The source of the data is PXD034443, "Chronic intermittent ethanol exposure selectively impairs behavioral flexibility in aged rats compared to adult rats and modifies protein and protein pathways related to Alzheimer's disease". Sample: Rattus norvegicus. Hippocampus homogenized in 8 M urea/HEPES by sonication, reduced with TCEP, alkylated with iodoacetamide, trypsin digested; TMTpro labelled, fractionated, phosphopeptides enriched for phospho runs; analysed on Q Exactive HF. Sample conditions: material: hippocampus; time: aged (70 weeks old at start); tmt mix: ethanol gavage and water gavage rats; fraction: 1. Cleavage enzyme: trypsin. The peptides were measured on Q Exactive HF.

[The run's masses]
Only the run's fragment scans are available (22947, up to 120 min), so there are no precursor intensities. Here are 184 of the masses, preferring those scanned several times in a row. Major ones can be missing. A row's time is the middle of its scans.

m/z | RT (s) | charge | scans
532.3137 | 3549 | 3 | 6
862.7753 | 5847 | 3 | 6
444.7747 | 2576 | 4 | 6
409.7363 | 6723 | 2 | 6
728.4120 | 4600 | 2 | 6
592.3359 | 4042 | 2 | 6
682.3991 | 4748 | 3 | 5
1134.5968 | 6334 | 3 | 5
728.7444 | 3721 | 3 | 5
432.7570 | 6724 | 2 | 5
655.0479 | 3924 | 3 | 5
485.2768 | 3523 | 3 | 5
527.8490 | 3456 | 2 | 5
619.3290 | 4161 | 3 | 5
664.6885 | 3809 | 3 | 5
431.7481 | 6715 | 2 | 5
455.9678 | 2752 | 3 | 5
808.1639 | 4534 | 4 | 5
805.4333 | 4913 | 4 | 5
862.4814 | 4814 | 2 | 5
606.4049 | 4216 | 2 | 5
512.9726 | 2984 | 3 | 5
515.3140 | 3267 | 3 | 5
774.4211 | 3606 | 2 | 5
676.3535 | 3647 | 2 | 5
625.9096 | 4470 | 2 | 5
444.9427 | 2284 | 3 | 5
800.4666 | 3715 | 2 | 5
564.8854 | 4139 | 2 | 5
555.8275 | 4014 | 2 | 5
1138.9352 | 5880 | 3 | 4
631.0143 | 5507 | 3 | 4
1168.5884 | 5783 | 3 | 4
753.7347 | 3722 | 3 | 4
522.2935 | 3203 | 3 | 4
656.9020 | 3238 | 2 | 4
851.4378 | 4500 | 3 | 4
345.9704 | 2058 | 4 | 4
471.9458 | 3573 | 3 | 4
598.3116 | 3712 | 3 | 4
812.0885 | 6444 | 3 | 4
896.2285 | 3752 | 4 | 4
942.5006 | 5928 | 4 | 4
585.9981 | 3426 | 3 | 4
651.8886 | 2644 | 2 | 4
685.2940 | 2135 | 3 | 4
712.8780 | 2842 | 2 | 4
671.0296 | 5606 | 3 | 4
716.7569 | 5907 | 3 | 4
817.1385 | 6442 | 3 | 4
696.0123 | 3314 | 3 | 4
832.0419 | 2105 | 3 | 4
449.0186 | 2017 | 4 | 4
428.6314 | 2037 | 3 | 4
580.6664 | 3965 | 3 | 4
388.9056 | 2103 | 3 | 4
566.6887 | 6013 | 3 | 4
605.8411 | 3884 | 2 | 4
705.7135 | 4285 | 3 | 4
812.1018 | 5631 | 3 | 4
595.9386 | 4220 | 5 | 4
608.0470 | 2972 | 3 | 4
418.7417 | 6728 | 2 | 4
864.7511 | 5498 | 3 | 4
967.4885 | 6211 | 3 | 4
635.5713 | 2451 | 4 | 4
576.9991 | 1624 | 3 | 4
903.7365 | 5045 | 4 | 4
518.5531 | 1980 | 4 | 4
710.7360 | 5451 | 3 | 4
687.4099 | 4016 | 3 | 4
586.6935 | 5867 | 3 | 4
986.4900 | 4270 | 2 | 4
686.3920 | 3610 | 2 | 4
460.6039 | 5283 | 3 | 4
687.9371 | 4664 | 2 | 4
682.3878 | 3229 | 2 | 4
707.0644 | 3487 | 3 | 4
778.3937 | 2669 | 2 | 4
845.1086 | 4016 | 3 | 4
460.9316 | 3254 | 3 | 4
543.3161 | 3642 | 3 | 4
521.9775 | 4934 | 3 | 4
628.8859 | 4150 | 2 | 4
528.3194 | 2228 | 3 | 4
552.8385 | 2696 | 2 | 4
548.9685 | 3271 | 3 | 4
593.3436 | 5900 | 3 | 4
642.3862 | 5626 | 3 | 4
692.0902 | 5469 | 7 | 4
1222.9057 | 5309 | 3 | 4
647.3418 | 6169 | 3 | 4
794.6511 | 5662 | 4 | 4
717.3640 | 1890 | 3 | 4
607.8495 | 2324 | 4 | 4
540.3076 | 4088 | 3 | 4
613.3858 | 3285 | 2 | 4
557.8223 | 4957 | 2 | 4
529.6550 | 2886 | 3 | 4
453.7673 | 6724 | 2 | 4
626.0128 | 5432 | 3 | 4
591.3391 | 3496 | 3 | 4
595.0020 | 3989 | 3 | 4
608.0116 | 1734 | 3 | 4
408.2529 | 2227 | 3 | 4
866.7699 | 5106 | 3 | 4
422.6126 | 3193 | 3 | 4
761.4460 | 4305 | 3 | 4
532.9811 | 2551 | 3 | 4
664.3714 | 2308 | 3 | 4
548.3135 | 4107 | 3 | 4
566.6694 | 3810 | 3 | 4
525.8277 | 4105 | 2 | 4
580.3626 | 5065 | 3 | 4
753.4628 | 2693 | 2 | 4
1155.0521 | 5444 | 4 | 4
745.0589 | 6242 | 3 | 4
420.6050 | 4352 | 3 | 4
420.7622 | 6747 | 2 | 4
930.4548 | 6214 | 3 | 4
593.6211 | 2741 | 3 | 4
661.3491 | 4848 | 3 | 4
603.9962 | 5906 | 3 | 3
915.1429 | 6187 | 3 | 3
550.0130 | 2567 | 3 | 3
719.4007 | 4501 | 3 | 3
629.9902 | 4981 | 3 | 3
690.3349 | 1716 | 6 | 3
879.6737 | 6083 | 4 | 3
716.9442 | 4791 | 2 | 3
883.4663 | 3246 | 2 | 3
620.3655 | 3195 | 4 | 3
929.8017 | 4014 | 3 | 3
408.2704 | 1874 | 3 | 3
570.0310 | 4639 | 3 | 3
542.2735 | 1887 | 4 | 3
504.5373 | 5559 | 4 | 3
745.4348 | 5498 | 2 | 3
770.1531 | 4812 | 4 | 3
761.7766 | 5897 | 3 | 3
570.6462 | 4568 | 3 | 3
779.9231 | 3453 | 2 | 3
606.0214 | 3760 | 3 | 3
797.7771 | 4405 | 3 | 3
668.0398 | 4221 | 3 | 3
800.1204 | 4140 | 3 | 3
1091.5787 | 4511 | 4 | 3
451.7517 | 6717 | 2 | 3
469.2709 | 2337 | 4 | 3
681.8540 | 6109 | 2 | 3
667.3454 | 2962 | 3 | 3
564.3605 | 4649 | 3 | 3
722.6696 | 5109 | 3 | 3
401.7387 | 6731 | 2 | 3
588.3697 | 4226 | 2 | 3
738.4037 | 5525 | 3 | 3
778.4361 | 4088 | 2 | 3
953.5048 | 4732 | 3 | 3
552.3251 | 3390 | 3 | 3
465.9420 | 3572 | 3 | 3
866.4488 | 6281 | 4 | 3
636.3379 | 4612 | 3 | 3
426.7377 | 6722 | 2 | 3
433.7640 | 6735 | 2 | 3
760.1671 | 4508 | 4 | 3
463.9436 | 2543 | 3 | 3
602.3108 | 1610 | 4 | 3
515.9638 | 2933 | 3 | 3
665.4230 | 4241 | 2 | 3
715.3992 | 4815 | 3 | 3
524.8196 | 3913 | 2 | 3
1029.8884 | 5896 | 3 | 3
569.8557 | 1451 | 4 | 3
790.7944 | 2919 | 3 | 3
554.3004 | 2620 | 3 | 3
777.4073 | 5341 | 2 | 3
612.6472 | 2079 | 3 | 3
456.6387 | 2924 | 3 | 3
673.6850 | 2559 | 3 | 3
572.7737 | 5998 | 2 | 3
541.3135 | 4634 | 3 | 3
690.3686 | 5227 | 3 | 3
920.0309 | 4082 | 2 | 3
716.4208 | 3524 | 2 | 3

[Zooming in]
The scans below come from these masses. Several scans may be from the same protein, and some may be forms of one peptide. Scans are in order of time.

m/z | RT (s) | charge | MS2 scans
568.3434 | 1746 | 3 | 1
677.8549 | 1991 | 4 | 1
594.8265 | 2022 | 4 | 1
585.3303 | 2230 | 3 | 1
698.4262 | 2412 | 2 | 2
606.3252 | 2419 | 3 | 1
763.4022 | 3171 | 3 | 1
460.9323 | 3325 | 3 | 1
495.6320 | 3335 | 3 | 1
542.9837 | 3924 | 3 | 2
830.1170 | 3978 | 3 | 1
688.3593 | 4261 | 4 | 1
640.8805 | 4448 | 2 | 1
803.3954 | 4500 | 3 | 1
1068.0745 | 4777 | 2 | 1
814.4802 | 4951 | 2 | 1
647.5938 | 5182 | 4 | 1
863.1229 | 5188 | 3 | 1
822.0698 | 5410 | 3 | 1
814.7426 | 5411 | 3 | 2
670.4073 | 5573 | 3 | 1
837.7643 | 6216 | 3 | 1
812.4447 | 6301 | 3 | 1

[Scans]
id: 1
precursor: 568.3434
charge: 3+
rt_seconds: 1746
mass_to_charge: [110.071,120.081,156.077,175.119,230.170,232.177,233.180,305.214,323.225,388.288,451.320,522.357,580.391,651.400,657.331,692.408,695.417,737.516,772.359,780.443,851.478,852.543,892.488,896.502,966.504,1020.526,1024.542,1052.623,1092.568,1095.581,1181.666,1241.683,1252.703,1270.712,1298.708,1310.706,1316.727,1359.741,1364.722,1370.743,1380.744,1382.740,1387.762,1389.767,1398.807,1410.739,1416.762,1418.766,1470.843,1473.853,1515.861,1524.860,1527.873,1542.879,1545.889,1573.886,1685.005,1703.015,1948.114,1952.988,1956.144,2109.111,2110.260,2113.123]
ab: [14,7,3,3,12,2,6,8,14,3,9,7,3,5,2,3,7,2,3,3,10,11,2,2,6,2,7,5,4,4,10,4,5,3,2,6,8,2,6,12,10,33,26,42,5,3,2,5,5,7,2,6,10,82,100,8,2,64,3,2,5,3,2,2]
Proposed peptide: (tmtpro)-K(tmtpro)DAEEAK(tmtpro) (high, 90%)
From: Aspartate aminotransferase, mitochondrial (Got2, P00507)
Assigned peaks: tag ion = 305.21, y1 = 451.32, y2 = 522.36, y3 = 651.40, b1 = 737.52, y4 = 780.44, y5 = 851.48, b2 = 852.54, y6 = 966.50, b4 = 1052.62, b5 = 1181.67, b6 = 1252.70, parent = 1703.02

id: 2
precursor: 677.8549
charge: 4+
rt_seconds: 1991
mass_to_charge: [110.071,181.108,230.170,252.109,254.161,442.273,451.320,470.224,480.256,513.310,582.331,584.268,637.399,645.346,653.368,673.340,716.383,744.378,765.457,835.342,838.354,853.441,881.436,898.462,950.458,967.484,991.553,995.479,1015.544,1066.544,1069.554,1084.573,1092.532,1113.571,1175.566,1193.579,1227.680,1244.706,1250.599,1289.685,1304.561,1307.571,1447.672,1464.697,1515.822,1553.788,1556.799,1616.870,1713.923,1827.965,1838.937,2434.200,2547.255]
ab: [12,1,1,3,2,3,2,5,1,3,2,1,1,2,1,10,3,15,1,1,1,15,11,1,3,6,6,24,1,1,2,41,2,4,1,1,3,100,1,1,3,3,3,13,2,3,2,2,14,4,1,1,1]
Proposed peptide: (tmtpro)-HAC(cam)AHNPTGVDPRPEQWK(tmtpro) (very high, 99%)
From: Aspartate aminotransferase, mitochondrial (Got2, P00507)
Assigned peaks: immonium H = 110.07, HN internal = 252.11, PR internal = 254.16, b1 = 442.27, y1 = 451.32, PTGVD internal = 470.22, PRPE internal = 480.26, b2 = 513.31, y2 = 637.40, a3 = 645.35, b3 = 673.34, a4 = 716.38, b4 = 744.38, y3 = 765.46, a5 = 853.44, b5 = 881.44, a6 = 967.48, y5 = 991.55, b6 = 995.48, b7 = 1092.53, b8-H2O = 1175.57, b8 = 1193.58, y7-NH3 = 1227.68, y7 = 1244.71, b9 = 1250.60, b11-NH3 = 1447.67, b11 = 1464.70, y10 = 1515.82, y11 = 1616.87, y12 = 1713.92, y13 = 1827.97

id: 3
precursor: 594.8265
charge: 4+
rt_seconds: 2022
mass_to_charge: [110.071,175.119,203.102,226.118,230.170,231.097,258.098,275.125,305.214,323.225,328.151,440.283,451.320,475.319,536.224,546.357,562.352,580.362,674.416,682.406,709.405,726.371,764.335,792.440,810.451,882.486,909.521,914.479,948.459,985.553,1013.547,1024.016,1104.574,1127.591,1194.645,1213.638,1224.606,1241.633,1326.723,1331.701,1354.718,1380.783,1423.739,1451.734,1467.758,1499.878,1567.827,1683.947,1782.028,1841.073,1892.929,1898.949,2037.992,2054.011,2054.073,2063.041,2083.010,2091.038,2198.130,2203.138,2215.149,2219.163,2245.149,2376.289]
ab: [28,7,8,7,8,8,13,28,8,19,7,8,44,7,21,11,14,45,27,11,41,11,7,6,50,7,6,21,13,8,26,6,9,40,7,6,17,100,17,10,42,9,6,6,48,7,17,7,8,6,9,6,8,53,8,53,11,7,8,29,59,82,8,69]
Proposed peptide: not identified

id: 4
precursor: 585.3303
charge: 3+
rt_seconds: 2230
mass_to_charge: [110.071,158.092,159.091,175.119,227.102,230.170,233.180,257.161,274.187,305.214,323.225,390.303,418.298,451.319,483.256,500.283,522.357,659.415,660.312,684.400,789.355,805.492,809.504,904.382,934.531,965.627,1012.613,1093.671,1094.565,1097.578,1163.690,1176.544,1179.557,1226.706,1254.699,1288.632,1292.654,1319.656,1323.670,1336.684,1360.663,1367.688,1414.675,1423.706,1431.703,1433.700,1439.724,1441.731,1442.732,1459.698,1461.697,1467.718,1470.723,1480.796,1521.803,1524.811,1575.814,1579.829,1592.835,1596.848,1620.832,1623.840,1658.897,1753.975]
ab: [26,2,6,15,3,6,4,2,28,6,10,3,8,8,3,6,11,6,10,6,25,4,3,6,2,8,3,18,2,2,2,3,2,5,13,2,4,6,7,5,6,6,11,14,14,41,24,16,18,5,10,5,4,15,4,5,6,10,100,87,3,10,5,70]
Proposed peptide: (tmtpro)-LK(tmtpro)DEC(cam)PEVR (very high, 99%)
From: Protein phosphatase 2 scaffold subunit A alpha (Ppp2r1a, A0ABK0M661)
Assigned peaks: y1-NH3 = 158.09, y1 = 175.12, y2-NH3 = 257.16, y2 = 274.19, tag ion = 305.21, a1 = 390.30, b1 = 418.30, y4-NH3 = 483.26, y4 = 500.28, y5 = 660.31, y6 = 789.36, y7 = 904.38, b3 = 965.63, a5 = 1226.71, b5 = 1254.70, y8-NH3 = 1319.66, y8 = 1336.68, b7 = 1480.80, parent = 1753.98

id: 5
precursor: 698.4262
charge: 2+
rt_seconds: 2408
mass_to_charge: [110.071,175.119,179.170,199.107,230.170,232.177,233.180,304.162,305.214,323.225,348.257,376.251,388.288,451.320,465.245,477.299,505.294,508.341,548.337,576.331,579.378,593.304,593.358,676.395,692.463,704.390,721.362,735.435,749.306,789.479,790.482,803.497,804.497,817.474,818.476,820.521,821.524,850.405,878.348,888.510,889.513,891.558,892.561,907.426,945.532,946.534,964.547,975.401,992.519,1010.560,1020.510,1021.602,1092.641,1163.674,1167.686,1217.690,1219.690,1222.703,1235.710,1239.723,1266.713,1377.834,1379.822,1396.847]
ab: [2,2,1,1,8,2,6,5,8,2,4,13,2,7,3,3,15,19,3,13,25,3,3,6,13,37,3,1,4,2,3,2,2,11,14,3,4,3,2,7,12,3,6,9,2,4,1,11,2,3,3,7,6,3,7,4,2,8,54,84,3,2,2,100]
Proposed peptide: (tmtpro)-AEAQIAGK(tmtpro) (very high, 99%)
From: Aspartate aminotransferase, mitochondrial (Got2, P00507)
Assigned peaks: tag ion = 305.21, a1 = 348.26, b1 = 376.25, y1 = 451.32, a2 = 477.30, b2 = 505.29, y2 = 508.34, a3 = 548.34, b3 = 576.33, y3 = 579.38, a4 = 676.40, y4 = 692.46, b4 = 704.39, a5 = 789.48, y5-NH3 = 803.50, y5-NH3 isotope = 804.50, b5 = 817.47, y5 = 820.52, b6 = 888.51, y6 = 891.56, b7 = 945.53

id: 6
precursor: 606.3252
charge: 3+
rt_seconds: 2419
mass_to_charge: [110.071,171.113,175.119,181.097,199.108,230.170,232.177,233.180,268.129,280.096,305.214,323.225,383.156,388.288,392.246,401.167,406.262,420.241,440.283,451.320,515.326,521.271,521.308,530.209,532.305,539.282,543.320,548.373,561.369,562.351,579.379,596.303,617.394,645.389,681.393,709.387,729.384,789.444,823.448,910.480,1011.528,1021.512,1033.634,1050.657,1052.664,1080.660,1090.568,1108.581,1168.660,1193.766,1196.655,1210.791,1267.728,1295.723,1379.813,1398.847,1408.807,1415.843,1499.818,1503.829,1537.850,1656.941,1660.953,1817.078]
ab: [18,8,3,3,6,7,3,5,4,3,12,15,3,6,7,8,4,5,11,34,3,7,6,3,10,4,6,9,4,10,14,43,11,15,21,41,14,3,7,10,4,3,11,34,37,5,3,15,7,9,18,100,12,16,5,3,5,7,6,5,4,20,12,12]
Proposed peptide: (tmtpro)-SM(ox)GLPTSDEQK(tmtpro) (very high, 99%)
From: Nuclear migration protein nudC (Nudc, Q63525)
Assigned peaks: tag ion = 305.21, b1 = 392.25, PTSD internal = 401.17, y1 = 451.32, b2-H2O = 521.27, PTSDE internal = 530.21, b3-CH4SO = 532.31, b2 = 539.28, y2-H2O = 561.37, y2-NH3 = 562.35, y2 = 579.38, b3 = 596.30, b4-CH4SO = 645.39, a4 = 681.39, b4 = 709.39, y4 = 823.45, y5 = 910.48, y6 = 1011.53, y7-H2O = 1090.57, y7 = 1108.58

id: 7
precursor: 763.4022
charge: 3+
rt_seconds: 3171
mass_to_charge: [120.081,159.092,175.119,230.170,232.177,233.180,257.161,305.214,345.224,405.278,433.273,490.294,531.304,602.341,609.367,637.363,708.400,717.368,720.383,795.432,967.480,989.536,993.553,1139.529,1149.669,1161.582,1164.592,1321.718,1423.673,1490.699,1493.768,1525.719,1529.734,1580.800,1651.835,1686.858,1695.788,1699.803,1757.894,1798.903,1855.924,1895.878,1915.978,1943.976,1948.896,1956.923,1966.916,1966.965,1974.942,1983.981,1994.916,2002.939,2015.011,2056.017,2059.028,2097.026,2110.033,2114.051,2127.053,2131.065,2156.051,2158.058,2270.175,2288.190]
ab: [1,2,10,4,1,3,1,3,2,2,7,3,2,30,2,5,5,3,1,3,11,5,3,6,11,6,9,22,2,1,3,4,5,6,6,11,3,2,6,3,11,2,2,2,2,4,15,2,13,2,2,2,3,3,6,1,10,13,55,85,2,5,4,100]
Proposed peptide: (tmtpro)-QGFASGDGDK(tmtpro)DAWAVR (very high, 99%)
From: Aspartate aminotransferase, mitochondrial (Got2, P00507)
Assigned peaks: immonium F = 120.08, immonium W = 159.09, y1 = 175.12, y2-NH3 = 257.16, tag ion = 305.21, y3 = 345.22, a1 = 405.28, b1 = 433.27, b2 = 490.29, y4 = 531.30, y5 = 602.34, a3 = 609.37, b3 = 637.36, b4 = 708.40, y6 = 717.37, DGDK(tmtpro) internal = 720.38, b5 = 795.43, b7 = 967.48, b9 = 1139.53, y7 = 1149.67, y9 = 1321.72, y11 = 1493.77, y12 = 1580.80, y13 = 1651.84, b11 = 1686.86, b12 = 1757.89, y14 = 1798.90, y15 = 1855.92, a13 = 1915.98, b13 = 1943.98, b14 = 2015.01, parent = 2288.19

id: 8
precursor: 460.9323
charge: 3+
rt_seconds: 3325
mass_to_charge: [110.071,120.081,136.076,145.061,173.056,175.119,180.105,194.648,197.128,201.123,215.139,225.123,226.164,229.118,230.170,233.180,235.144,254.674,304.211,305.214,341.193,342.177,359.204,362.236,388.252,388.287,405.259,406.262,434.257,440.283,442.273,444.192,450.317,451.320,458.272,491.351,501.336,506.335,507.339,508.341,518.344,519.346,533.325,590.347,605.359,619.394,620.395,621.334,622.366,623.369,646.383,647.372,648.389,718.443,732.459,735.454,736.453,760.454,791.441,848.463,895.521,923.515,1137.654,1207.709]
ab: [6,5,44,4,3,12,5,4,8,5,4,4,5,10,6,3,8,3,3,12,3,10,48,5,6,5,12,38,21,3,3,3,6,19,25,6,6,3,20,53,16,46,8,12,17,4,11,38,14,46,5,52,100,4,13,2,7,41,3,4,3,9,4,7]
Proposed peptide: (tmtpro)-EVGGLYVPSR (very high, 99%)
From: Arf-GAP with SH3 domain, ANK repeat and PH domain-containing protein 1 (Asap1, Q1AAU6)
Assigned peaks: immonium Y = 136.08, y1 = 175.12, y3 2+ = 180.11, VP internal = 197.13, tag ion = 305.21, y3-H2O = 341.19, y3-NH3 = 342.18, y3 = 359.20, a1 = 406.26, b1 = 434.26, y4 = 458.27, b2 = 533.33, b3 = 590.35, y5 = 621.33, b4 = 647.37, a5 = 732.46, b5 = 760.45, y7 = 791.44, y8 = 848.46, a6 = 895.52, b6 = 923.52

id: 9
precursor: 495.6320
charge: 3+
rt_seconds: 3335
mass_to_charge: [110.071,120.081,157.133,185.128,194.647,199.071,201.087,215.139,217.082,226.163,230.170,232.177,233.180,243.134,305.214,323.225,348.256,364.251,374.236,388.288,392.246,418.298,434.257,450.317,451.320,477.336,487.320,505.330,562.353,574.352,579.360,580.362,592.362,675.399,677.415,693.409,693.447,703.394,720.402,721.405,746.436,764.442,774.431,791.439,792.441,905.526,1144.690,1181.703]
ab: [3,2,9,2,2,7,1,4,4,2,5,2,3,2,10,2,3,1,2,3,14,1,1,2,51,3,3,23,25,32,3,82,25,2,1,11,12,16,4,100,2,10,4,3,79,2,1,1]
Proposed peptide: (tmtpro)-SLSEAIEK(tmtpro) (very high, 99%)
From: Similar to CG31653-PA, isoform CRA_a (Bltp3b, A6IFS5)
Assigned peaks: AI-CO internal = 157.13, AI internal = 185.13, SE-H2O internal = 199.07, EA internal = 201.09, IE-CO internal = 215.14, SE internal = 217.08, y1 2+ = 226.16, IE internal = 243.13, tag ion = 305.21, a1 = 364.25, y4-NH3 2+ = 374.24, b1 = 392.25, y1 = 451.32, a2 = 477.34, b2-H2O = 487.32, b2 = 505.33, y2-H2O = 562.35, b3-H2O = 574.35, y2 = 580.36, b3 = 592.36, a4 = 693.41, y3 = 693.45, b4-H2O = 703.39, b4 = 721.41, a5 = 764.44, b5-H2O = 774.43, b5 = 792.44, b6 = 905.53

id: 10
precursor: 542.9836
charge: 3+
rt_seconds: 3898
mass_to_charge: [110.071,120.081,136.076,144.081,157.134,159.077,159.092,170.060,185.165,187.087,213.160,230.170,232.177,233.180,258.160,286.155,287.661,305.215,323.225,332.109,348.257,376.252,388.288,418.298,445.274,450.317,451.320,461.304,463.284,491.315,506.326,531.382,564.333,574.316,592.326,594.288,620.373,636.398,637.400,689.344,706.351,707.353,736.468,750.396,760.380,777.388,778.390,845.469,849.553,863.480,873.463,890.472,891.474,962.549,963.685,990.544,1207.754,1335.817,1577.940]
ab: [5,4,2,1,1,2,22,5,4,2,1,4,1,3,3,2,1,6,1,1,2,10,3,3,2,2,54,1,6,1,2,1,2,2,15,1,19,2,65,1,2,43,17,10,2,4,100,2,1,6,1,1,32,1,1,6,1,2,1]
Proposed peptide: (tmtpro)-ASEN(deam)AIVWK(tmtpro) (very high, 99%)
From: AP-2 complex subunit mu (Ap2m1, P84092)
Assigned peaks: immonium W = 159.09, IV-CO internal = 185.17, IV internal = 213.16, VW-CO internal = 258.16, VW internal = 286.16, tag ion = 305.22, SEN(deam) internal = 332.11, a1 = 348.26, b1 = 376.25, b2-H2O = 445.27, y1 = 451.32, b2 = 463.28, a3 = 564.33, b3-H2O = 574.32, b3 = 592.33, y2-NH3 = 620.37, y2 = 637.40, b4-H2O = 689.34, b4 = 707.35, y3 = 736.47, a5 = 750.40, b5-H2O = 760.38, b5 = 778.39, y4 = 849.55, a6 = 863.48, b6-H2O = 873.46, b6 = 891.47, a7 = 962.55, b7 = 990.54

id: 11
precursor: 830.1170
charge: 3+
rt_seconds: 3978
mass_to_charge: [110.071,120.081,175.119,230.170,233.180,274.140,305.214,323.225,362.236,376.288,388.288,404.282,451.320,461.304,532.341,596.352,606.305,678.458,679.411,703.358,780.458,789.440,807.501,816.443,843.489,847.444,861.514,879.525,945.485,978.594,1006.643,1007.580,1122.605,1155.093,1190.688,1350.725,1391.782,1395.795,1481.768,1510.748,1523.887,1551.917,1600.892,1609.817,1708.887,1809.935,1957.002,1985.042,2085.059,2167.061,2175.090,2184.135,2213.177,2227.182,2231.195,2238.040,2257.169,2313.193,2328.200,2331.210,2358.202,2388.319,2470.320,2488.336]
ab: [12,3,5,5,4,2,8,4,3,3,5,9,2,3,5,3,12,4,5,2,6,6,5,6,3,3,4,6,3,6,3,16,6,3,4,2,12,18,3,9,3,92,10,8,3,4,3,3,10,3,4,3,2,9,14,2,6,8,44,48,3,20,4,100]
Proposed peptide: (tmtpro)-VGAFTVVC(cam)K(succ)DAEEAK(tmtpro)R (high, 90%)
From: Aspartate aminotransferase, mitochondrial (Got2, P00507)
Assigned peaks: immonium F = 120.08, y1 = 175.12, tag ion = 305.21, a1 = 376.29, b1 = 404.28, b2 = 461.30, b3 = 532.34, y3 = 678.46, b4 = 679.41, b5 = 780.46, y4 = 807.50, b6-H2O = 861.51, b6 = 879.53, b7 = 978.59, y6 = 1007.58, y7 = 1122.61, y8 = 1350.73, b10 = 1481.77, y9 = 1510.75, y10 = 1609.82, y11 = 1708.89, y12 = 1809.94, y13 = 1957.00, y15 = 2085.06, parent = 2488.34

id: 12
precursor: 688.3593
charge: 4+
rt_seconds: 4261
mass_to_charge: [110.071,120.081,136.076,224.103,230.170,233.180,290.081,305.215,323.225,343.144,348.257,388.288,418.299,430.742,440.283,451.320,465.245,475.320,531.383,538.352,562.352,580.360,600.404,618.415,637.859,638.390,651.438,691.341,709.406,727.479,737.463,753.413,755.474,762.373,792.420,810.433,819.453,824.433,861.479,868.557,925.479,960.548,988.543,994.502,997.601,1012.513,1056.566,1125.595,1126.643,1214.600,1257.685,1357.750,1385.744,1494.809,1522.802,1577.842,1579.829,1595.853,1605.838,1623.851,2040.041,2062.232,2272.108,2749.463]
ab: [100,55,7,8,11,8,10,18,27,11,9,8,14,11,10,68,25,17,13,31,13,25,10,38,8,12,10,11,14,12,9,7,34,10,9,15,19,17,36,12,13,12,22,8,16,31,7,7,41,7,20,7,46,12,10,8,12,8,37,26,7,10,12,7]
Proposed peptide: (tmtpro)-LLSHLEEMQHTISTDEEK(tmtpro) isolated at M+2 (high, 90%)
From: Rho guanine nucleotide exchange factor 1 (Arhgef1, Q9Z1I6)
Assigned peaks: immonium H = 110.07, tag ion = 305.22, b1 = 418.30, y1 = 451.32, b2 = 531.38, y2-H2O = 562.35, y2 = 580.36, b3-H2O = 600.40, b3 = 618.42, y3 = 709.41, a4 = 727.48, b4-H2O = 737.46, b4 = 755.47, y4 = 824.43, b5 = 868.56, y5 = 925.48, y6-H2O = 994.50, b6 = 997.60, y6 = 1012.51, y7 = 1125.60, b7 = 1126.64, b8 = 1257.69, a9 = 1357.75, b9 = 1385.74, a10 = 1494.81, b10 = 1522.80, a11 = 1595.85, b11-H2O = 1605.84, b11 = 1623.85, b15 = 2040.04

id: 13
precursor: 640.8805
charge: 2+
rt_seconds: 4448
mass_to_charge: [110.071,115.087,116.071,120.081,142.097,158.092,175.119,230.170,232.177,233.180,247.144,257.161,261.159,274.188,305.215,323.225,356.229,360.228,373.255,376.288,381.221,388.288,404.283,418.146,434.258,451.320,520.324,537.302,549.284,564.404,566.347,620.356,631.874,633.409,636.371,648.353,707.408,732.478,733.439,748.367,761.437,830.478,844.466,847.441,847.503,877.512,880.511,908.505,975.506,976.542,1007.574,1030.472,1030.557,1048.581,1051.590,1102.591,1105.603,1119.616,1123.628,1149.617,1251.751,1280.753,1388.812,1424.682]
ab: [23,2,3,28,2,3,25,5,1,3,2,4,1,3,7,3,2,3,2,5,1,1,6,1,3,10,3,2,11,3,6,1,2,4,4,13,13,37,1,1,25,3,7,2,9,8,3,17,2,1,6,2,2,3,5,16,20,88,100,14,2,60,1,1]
Proposed peptide: (tmtpro)-EDVLFVVR (very high, 99%)
From: Sortilin-related VPS10 domain containing receptor 2 (Sorcs2, D3ZW09)
Assigned peaks: immonium F = 120.08, y1-NH3 = 158.09, y1 = 175.12, y2-NH3 = 257.16, y2 = 274.19, tag ion = 305.22, y3-NH3 = 356.23, VLF internal = 360.23, y3 = 373.26, b1 = 434.26, y4 = 520.32, b2 = 549.28, a3 = 620.36, parent-H2O 2+ = 631.87, y5 = 633.41, b3 = 648.35, y6 = 732.48, a4 = 733.44, b4 = 761.44, y7-NH3 = 830.48, y7 = 847.50, a5 = 880.51, b5 = 908.51, b6 = 1007.57, parent = 1280.75

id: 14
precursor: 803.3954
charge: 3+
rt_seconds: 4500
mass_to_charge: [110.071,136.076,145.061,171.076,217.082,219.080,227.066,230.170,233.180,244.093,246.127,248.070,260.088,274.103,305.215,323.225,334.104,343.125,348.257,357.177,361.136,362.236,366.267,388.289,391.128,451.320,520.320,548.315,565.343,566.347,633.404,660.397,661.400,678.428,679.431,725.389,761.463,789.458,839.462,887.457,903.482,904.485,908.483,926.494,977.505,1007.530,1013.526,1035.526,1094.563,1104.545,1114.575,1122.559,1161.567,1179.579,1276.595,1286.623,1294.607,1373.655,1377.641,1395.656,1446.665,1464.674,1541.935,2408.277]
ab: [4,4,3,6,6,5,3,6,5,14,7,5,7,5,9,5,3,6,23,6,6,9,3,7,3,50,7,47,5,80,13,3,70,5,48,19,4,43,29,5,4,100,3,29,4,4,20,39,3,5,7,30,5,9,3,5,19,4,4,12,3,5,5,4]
Proposed peptide: (tmtpro)-GWIQDMSGDTSSC(cam)LDK(tmtpro) (very high, 99%)
From: Semaphorin-4D (Sema4d, A0A8I6G5Q1)
Assigned peaks: SG internal = 145.06, DT internal = 217.08, MS internal = 219.08, QD internal = 244.09, SC(cam) internal = 248.07, SGD internal = 260.09, GDT internal = 274.10, tag ion = 305.22, DMS internal = 334.10, IQD internal = 357.18, SGDT internal = 361.14, b1 = 362.24, DMSG internal = 391.13, y1 = 451.32, a2 = 520.32, b2 = 548.32, y2 = 566.35, a3 = 633.40, b3 = 661.40, y3 = 679.43, a4 = 761.46, b4 = 789.46, y4 = 839.46, b5-NH3 = 887.46, b5 = 904.49, y5-H2O = 908.48, y5 = 926.49, a6 = 1007.53, y6 = 1013.53, b6 = 1035.53, a7 = 1094.56, b7-H2O = 1104.55, y7 = 1114.58, b7 = 1122.56, b8-H2O = 1161.57, b8 = 1179.58, b9-H2O = 1276.60, y9 = 1286.62, b9 = 1294.61, y10 = 1373.66, b10-H2O = 1377.64, b10 = 1395.66, b11-H2O = 1464.67

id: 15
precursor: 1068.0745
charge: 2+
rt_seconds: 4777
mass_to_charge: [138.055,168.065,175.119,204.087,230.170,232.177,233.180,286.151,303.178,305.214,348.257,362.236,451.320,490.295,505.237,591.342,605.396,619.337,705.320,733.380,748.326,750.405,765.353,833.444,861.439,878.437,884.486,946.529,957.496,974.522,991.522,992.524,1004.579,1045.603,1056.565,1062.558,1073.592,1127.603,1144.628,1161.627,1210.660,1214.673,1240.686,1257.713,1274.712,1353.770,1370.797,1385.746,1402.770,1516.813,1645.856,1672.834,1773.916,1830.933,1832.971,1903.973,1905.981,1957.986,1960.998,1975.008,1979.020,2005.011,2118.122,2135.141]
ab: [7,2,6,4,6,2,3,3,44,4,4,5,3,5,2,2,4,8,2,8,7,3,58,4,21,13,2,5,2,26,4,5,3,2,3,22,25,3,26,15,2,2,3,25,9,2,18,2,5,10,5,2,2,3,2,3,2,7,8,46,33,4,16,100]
Proposed peptide: (tmtpro)-GQENQLVALIPYSDQR (very high, 99%)
From: Transmembrane protein 106B (Tmem106b, Q6AYA5)
Assigned peaks: y1 = 175.12, y2-NH3 = 286.15, y2 = 303.18, tag ion = 305.21, b1 = 362.24, b2 = 490.30, y4 = 505.24, a3 = 591.34, b3 = 619.34, b4 = 733.38, y6-NH3 = 748.33, y6 = 765.35, a5 = 833.44, b5 = 861.44, y7 = 878.44, a6 = 946.53, b6-NH3 = 957.50, b6 = 974.52, y8 = 991.52, y8 isotope = 992.52, a7 = 1045.60, b7-NH3 = 1056.57, y9 = 1062.56, b7 = 1073.59, b8-NH3 = 1127.60, b8 = 1144.63, y10 = 1161.63, b9-NH3 = 1240.69, b9 = 1257.71, y11 = 1274.71, b10-NH3 = 1353.77, b10 = 1370.80, y12-NH3 = 1385.75, y12 = 1402.77, y13 = 1516.81, y14 = 1645.86, y15 = 1773.92, b14 = 1832.97, parent = 2135.14

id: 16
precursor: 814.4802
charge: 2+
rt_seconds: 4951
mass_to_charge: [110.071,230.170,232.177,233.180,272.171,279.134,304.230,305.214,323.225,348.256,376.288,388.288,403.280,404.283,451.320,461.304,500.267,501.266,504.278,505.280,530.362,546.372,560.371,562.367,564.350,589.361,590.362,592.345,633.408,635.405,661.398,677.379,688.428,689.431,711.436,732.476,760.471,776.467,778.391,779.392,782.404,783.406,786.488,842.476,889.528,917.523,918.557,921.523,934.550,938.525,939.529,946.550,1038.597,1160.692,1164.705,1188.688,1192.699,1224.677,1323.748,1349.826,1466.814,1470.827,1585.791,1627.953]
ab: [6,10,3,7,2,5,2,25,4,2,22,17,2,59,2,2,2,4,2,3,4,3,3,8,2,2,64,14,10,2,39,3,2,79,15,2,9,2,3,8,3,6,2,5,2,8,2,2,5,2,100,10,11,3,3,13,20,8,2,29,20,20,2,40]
Proposed peptide: (tmtpro)-VWVPMK(tmtpro)PY (very high, 99%)
From: ATP synthase subunit ATP5MPL, mitochondrial (Atp5mpl, D3Z9R8)
Assigned peaks: y2 = 279.13, tag ion = 305.21, a1 = 376.29, b1 = 404.28, K(tmtpro)P internal = 530.36, a2 = 562.37, MK(tmtpro) internal = 564.35, b2 = 590.36, PMK(tmtpro) internal = 661.40, b3 = 689.43, y3 = 711.44, VPMK(tmtpro) internal = 760.47, b4 = 786.49, y4 = 842.48, a5 = 889.53, b5 = 917.52, y5 = 939.53, y6 = 1038.60, y7 = 1224.68, b6 = 1349.83, parent = 1627.95

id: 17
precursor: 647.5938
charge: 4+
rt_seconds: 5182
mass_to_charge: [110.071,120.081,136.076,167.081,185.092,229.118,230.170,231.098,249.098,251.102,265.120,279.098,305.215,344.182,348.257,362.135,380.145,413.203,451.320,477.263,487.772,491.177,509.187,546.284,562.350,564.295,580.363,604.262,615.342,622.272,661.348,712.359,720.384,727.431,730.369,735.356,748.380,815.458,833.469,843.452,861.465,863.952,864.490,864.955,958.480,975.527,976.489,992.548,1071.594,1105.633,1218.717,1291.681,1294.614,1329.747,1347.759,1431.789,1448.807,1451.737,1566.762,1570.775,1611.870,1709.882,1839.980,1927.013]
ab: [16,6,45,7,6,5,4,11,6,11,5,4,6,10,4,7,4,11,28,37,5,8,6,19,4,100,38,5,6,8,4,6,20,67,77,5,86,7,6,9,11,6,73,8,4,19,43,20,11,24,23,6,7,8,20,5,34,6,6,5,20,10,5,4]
Proposed peptide: (tmtpro)-GDSPSIDYTELLQHFEK(tmtpro) (very high, 99%)
From: Protein VAC14 homolog (Vac14, Q80W92)
Assigned peaks: immonium H = 110.07, immonium F = 120.08, immonium Y = 136.08, SP-H2O internal = 167.08, SP internal = 185.09, ID internal = 229.12, TE internal = 231.10, DY-CO internal = 251.10, YT internal = 265.12, DY internal = 279.10, tag ion = 305.22, TEL internal = 344.18, DYT-H2O internal = 362.14, DYT internal = 380.15, PSID internal = 413.20, y1 = 451.32, b2 = 477.26, y5-H2O 2+ = 487.77, DYTE internal = 509.19, b3-H2O = 546.28, y2-H2O = 562.35, b3 = 564.30, y2 = 580.36, b4 = 661.35, a5 = 720.38, y3 = 727.43, b5-H2O = 730.37, b5 = 748.38, a6 = 833.47, b6-H2O = 843.45, b6 = 861.47, y11 2+ = 863.95, y4 = 864.49, b7-H2O = 958.48, y5-NH3 = 975.53, b7 = 976.49, y5 = 992.55, y6 = 1105.63, y7 = 1218.72, y8-H2O = 1329.75, y8 = 1347.76, y9-NH3 = 1431.79, y9 = 1448.81, y10 = 1611.87, y11-NH3 = 1709.88, y12 = 1839.98, y13 = 1927.01

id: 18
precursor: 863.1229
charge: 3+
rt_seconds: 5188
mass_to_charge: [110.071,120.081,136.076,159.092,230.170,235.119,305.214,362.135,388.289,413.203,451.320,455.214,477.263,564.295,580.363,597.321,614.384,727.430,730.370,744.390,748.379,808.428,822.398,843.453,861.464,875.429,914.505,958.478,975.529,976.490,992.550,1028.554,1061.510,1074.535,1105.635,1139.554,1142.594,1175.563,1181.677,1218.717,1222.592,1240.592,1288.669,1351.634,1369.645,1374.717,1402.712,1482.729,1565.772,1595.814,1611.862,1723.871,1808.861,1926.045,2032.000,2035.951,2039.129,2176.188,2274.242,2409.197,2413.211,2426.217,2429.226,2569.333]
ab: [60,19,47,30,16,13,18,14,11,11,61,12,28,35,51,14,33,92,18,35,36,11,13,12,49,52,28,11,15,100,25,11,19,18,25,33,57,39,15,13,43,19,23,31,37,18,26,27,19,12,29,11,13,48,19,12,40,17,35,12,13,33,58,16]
Same neutral mass as scan 17, at another charge and at about the same time. The peaks in common include scan 17's b7, y1, y2, y3, y5, y6, y7 and y10.
Proposed peptide: (tmtpro)-GDSPSIDYTELLQHFEK(tmtpro) (very high, 99%)
From: Protein VAC14 homolog (Vac14, Q80W92)
Assigned peaks: immonium H = 110.07, immonium F = 120.08, immonium Y = 136.08, tag ion = 305.21, PSID internal = 413.20, y1 = 451.32, b2 = 477.26, b3 = 564.30, y2 = 580.36, y3 = 727.43, b5-H2O = 730.37, b5 = 748.38, b6-H2O = 843.45, b6 = 861.46, b7-H2O = 958.48, y5-NH3 = 975.53, b7 = 976.49, y5 = 992.55, y6 = 1105.64, b8 = 1139.55, y7 = 1218.72, b9-H2O = 1222.59, b9 = 1240.59, b10-H2O = 1351.63, b10 = 1369.65, b11 = 1482.73, b12 = 1595.81, y10 = 1611.86, b13 = 1723.87

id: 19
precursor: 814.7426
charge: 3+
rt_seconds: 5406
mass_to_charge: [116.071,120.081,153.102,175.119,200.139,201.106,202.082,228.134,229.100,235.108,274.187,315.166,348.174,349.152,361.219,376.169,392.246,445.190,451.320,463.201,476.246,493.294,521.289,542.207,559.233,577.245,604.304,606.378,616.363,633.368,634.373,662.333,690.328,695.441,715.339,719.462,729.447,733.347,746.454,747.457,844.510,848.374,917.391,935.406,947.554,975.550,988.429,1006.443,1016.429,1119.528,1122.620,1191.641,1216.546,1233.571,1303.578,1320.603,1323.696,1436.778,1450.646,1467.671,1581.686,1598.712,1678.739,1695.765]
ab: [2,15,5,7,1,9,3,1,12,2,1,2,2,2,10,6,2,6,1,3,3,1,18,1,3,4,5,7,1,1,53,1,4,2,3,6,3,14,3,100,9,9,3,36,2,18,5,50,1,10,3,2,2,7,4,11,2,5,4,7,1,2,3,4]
Proposed peptide: (tmtpro)-SEIIPMFSNLASDEQDSVR (very high, 99%)
From: Protein phosphatase 2 scaffold subunit A alpha (Ppp2r1a, A0ABK0M661)
Assigned peaks: immonium F = 120.08, y1 = 175.12, NL-CO internal = 200.14, PM-CO internal = 201.11, SN internal = 202.08, NL internal = 228.13, PM internal = 229.10, FS internal = 235.11, y2 = 274.19, SNL internal = 315.17, FSN internal = 349.15, y3 = 361.22, PMF internal = 376.17, b1 = 392.25, PMFS internal = 463.20, y4 = 476.25, a2 = 493.29, b2 = 521.29, PMFSN internal = 577.25, y5 = 604.30, a3 = 606.38, b3-H2O = 616.36, b3 = 634.37, PMFSNL internal = 690.33, y6-H2O = 715.34, a4 = 719.46, b4-H2O = 729.45, y6 = 733.35, b4 = 747.46, b5 = 844.51, y7 = 848.37, y8-H2O = 917.39, y8 = 935.41, a6 = 947.55, b6 = 975.55, y9-H2O = 988.43, y9 = 1006.44, y10 = 1119.53, b7 = 1122.62, b8-H2O = 1191.64, y11-NH3 = 1216.55, y11 = 1233.57, y12-NH3 = 1303.58, y12 = 1320.60, b9 = 1323.70, b10 = 1436.78, y13-NH3 = 1450.65, y13 = 1467.67, y14-NH3 = 1581.69, y14 = 1598.71, y15-NH3 = 1678.74, y15 = 1695.77

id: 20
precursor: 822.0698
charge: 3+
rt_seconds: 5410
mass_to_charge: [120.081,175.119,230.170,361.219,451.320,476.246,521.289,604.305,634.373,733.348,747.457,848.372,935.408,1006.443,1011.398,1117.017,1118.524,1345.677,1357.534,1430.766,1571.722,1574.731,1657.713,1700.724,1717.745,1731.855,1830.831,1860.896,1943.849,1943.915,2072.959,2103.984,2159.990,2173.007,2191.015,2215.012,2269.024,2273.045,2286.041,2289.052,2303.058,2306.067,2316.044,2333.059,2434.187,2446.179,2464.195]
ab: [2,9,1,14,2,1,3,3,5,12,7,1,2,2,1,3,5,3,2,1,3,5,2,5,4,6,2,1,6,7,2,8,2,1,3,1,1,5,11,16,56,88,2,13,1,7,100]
Proposed peptide: not identified

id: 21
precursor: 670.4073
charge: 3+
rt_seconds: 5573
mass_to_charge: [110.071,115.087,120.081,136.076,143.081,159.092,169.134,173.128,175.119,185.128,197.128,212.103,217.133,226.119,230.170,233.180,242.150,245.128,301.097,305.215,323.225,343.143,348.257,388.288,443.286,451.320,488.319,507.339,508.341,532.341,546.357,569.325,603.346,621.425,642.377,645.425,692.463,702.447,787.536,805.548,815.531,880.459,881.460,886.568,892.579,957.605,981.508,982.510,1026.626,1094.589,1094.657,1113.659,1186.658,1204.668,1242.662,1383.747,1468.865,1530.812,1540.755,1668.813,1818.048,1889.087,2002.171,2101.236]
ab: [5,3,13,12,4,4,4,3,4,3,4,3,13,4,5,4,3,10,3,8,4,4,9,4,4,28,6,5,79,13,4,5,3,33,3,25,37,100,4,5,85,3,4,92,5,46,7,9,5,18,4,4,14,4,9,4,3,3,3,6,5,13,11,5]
Proposed peptide: (tmtpro)-GGLIGLAAC(cam)SIALGK(tmtpro) (very high, 99%)
From: Protein VAC14 homolog (Vac14, Q80W92)
Assigned peaks: AA-CO internal = 115.09, AA internal = 143.08, LA internal = 185.13, GLA internal = 242.15, tag ion = 305.22, y1 = 451.32, y2 = 508.34, b3 = 532.34, y3 = 621.43, b4 = 645.43, y4 = 692.46, b5 = 702.45, a6 = 787.54, y5 = 805.55, b6 = 815.53, b7 = 886.57, y6 = 892.58, b8 = 957.61, b10-H2O = 1186.66, b10 = 1204.67

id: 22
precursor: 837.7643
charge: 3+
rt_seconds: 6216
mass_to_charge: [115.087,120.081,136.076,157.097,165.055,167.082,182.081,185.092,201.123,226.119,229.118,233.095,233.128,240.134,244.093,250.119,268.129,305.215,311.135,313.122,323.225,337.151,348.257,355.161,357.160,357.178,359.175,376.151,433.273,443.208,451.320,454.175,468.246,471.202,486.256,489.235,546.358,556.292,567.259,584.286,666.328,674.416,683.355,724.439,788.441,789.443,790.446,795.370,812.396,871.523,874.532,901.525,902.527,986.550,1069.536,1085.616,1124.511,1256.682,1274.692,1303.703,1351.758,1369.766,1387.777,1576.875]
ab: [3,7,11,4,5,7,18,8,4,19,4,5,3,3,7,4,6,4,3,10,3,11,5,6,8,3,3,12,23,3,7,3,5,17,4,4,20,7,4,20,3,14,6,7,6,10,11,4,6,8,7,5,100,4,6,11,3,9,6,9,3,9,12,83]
Proposed peptide: (tmtpro)-QIQDLPSTSLPQMNLVEMY (very high, 99%)
From: Choline/ethanolamine kinase (Chkb, O54783)
Assigned peaks: immonium Y = 136.08, y1 = 182.08, tag ion = 305.22, y2 = 313.12, PQM internal = 357.16, IQD internal = 357.18, MNL internal = 359.18, b1 = 433.27, PQMN internal = 471.20, PSTSL internal = 486.26, b2 = 546.36, PQMNL internal = 584.29, b3 = 674.42, PQMNLV internal = 683.36, b4 = 789.44, a5 = 874.53, b5 = 902.53, y9 = 1124.51, b9-H2O = 1256.68, b9 = 1274.69, b10-H2O = 1369.77, b10 = 1387.78

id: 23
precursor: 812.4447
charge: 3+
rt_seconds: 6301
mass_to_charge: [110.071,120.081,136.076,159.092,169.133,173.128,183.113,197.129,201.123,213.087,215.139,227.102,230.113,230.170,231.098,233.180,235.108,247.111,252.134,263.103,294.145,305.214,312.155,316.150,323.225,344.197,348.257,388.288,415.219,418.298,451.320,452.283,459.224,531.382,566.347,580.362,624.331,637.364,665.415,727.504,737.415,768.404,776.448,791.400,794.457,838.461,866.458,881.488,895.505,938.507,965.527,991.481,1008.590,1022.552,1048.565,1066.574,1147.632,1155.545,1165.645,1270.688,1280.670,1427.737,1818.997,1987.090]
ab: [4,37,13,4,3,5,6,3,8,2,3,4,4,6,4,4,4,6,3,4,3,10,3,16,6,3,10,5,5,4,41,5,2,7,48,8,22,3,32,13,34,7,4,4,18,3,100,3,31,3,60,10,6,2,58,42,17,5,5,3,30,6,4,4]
Proposed peptide: (tmtpro)-FGDLEVTVDFLTEVDK(tmtpro) (very high, 99%)
From: Protein VAC14 homolog (Vac14, Q80W92)
Assigned peaks: immonium F = 120.08, VT-CO internal = 173.13, VT-H2O internal = 183.11, LT-H2O internal = 197.13, VT internal = 201.12, TE-H2O internal = 213.09, LT internal = 215.14, TE internal = 231.10, DF-CO internal = 235.11, DF internal = 263.10, tag ion = 305.21, TVD internal = 316.15, VTVD internal = 415.22, y1 = 451.32, b1 = 452.28, y2 = 566.35, b3 = 624.33, y3 = 665.42, b4 = 737.42, y4-H2O = 776.45, y4 = 794.46, a5 = 838.46, b5 = 866.46, y5 = 895.51, b6 = 965.53, y6 = 1008.59, b7-H2O = 1048.57, b7 = 1066.57, b8-H2O = 1147.63, b8 = 1165.65, y8 = 1270.69, b9 = 1280.67, b10 = 1427.74

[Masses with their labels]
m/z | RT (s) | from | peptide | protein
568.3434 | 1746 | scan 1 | (tmtpro)-K(tmtpro)DAEEAK(tmtpro) | Got2
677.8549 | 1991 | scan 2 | (tmtpro)-HAC(cam)AHNPTGVDPRPEQWK(tmtpro) | Got2
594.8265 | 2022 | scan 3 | unknown | -
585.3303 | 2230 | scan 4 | (tmtpro)-LK(tmtpro)DEC(cam)PEVR | Ppp2r1a
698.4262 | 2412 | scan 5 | (tmtpro)-AEAQIAGK(tmtpro) | Got2
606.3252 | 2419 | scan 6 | (tmtpro)-SM(ox)GLPTSDEQK(tmtpro) | Nudc
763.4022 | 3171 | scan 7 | (tmtpro)-QGFASGDGDK(tmtpro)DAWAVR | Got2
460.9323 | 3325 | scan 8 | (tmtpro)-EVGGLYVPSR | Asap1
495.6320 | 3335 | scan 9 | (tmtpro)-SLSEAIEK(tmtpro) | Bltp3b
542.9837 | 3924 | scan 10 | (tmtpro)-ASEN(deam)AIVWK(tmtpro) | Ap2m1
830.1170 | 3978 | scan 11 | (tmtpro)-VGAFTVVC(cam)K(succ)DAEEAK(tmtpro)R | Got2
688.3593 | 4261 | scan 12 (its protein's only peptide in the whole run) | (tmtpro)-LLSHLEEMQHTISTDEEK(tmtpro) isolated at M+2 | Arhgef1 (rests on one peptide)
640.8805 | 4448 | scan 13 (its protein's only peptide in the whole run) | (tmtpro)-EDVLFVVR | Sorcs2 (rests on one peptide)
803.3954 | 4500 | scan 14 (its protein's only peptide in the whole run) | (tmtpro)-GWIQDMSGDTSSC(cam)LDK(tmtpro) | Sema4d (rests on one peptide)
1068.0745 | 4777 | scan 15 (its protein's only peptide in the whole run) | (tmtpro)-GQENQLVALIPYSDQR | Tmem106b (rests on one peptide)
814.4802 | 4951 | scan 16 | (tmtpro)-VWVPMK(tmtpro)PY | Atp5mpl
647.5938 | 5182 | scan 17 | (tmtpro)-GDSPSIDYTELLQHFEK(tmtpro) | Vac14
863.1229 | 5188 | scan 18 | (tmtpro)-GDSPSIDYTELLQHFEK(tmtpro) | Vac14
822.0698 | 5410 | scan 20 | unknown | -
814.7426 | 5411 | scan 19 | (tmtpro)-SEIIPMFSNLASDEQDSVR | Ppp2r1a
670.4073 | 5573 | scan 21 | (tmtpro)-GGLIGLAAC(cam)SIALGK(tmtpro) | Vac14
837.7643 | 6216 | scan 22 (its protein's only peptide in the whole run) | (tmtpro)-QIQDLPSTSLPQMNLVEMY | Chkb (rests on one peptide)
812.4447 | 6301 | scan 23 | (tmtpro)-FGDLEVTVDFLTEVDK(tmtpro) | Vac14

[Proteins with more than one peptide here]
- Scans 1, 2, 5, 7 and 11: 5 peptides of Aspartate aminotransferase, mitochondrial (Got2, P00507). These scans cover residues 83-90, 210-227, 247-262 and 288-303 of its 430 residues.
- Scans 4 and 19: 2 peptides of Protein phosphatase 2 scaffold subunit A alpha (Ppp2r1a, A0ABK0M661). These scans cover residues 203-221 and 373-381 of its 593 residues.
- Scans 17, 18, 21 and 23: 3 peptides of Protein VAC14 homolog (Vac14, Q80W92). These scans cover residues 71-85, 653-668 and 742-758 of its 783 residues.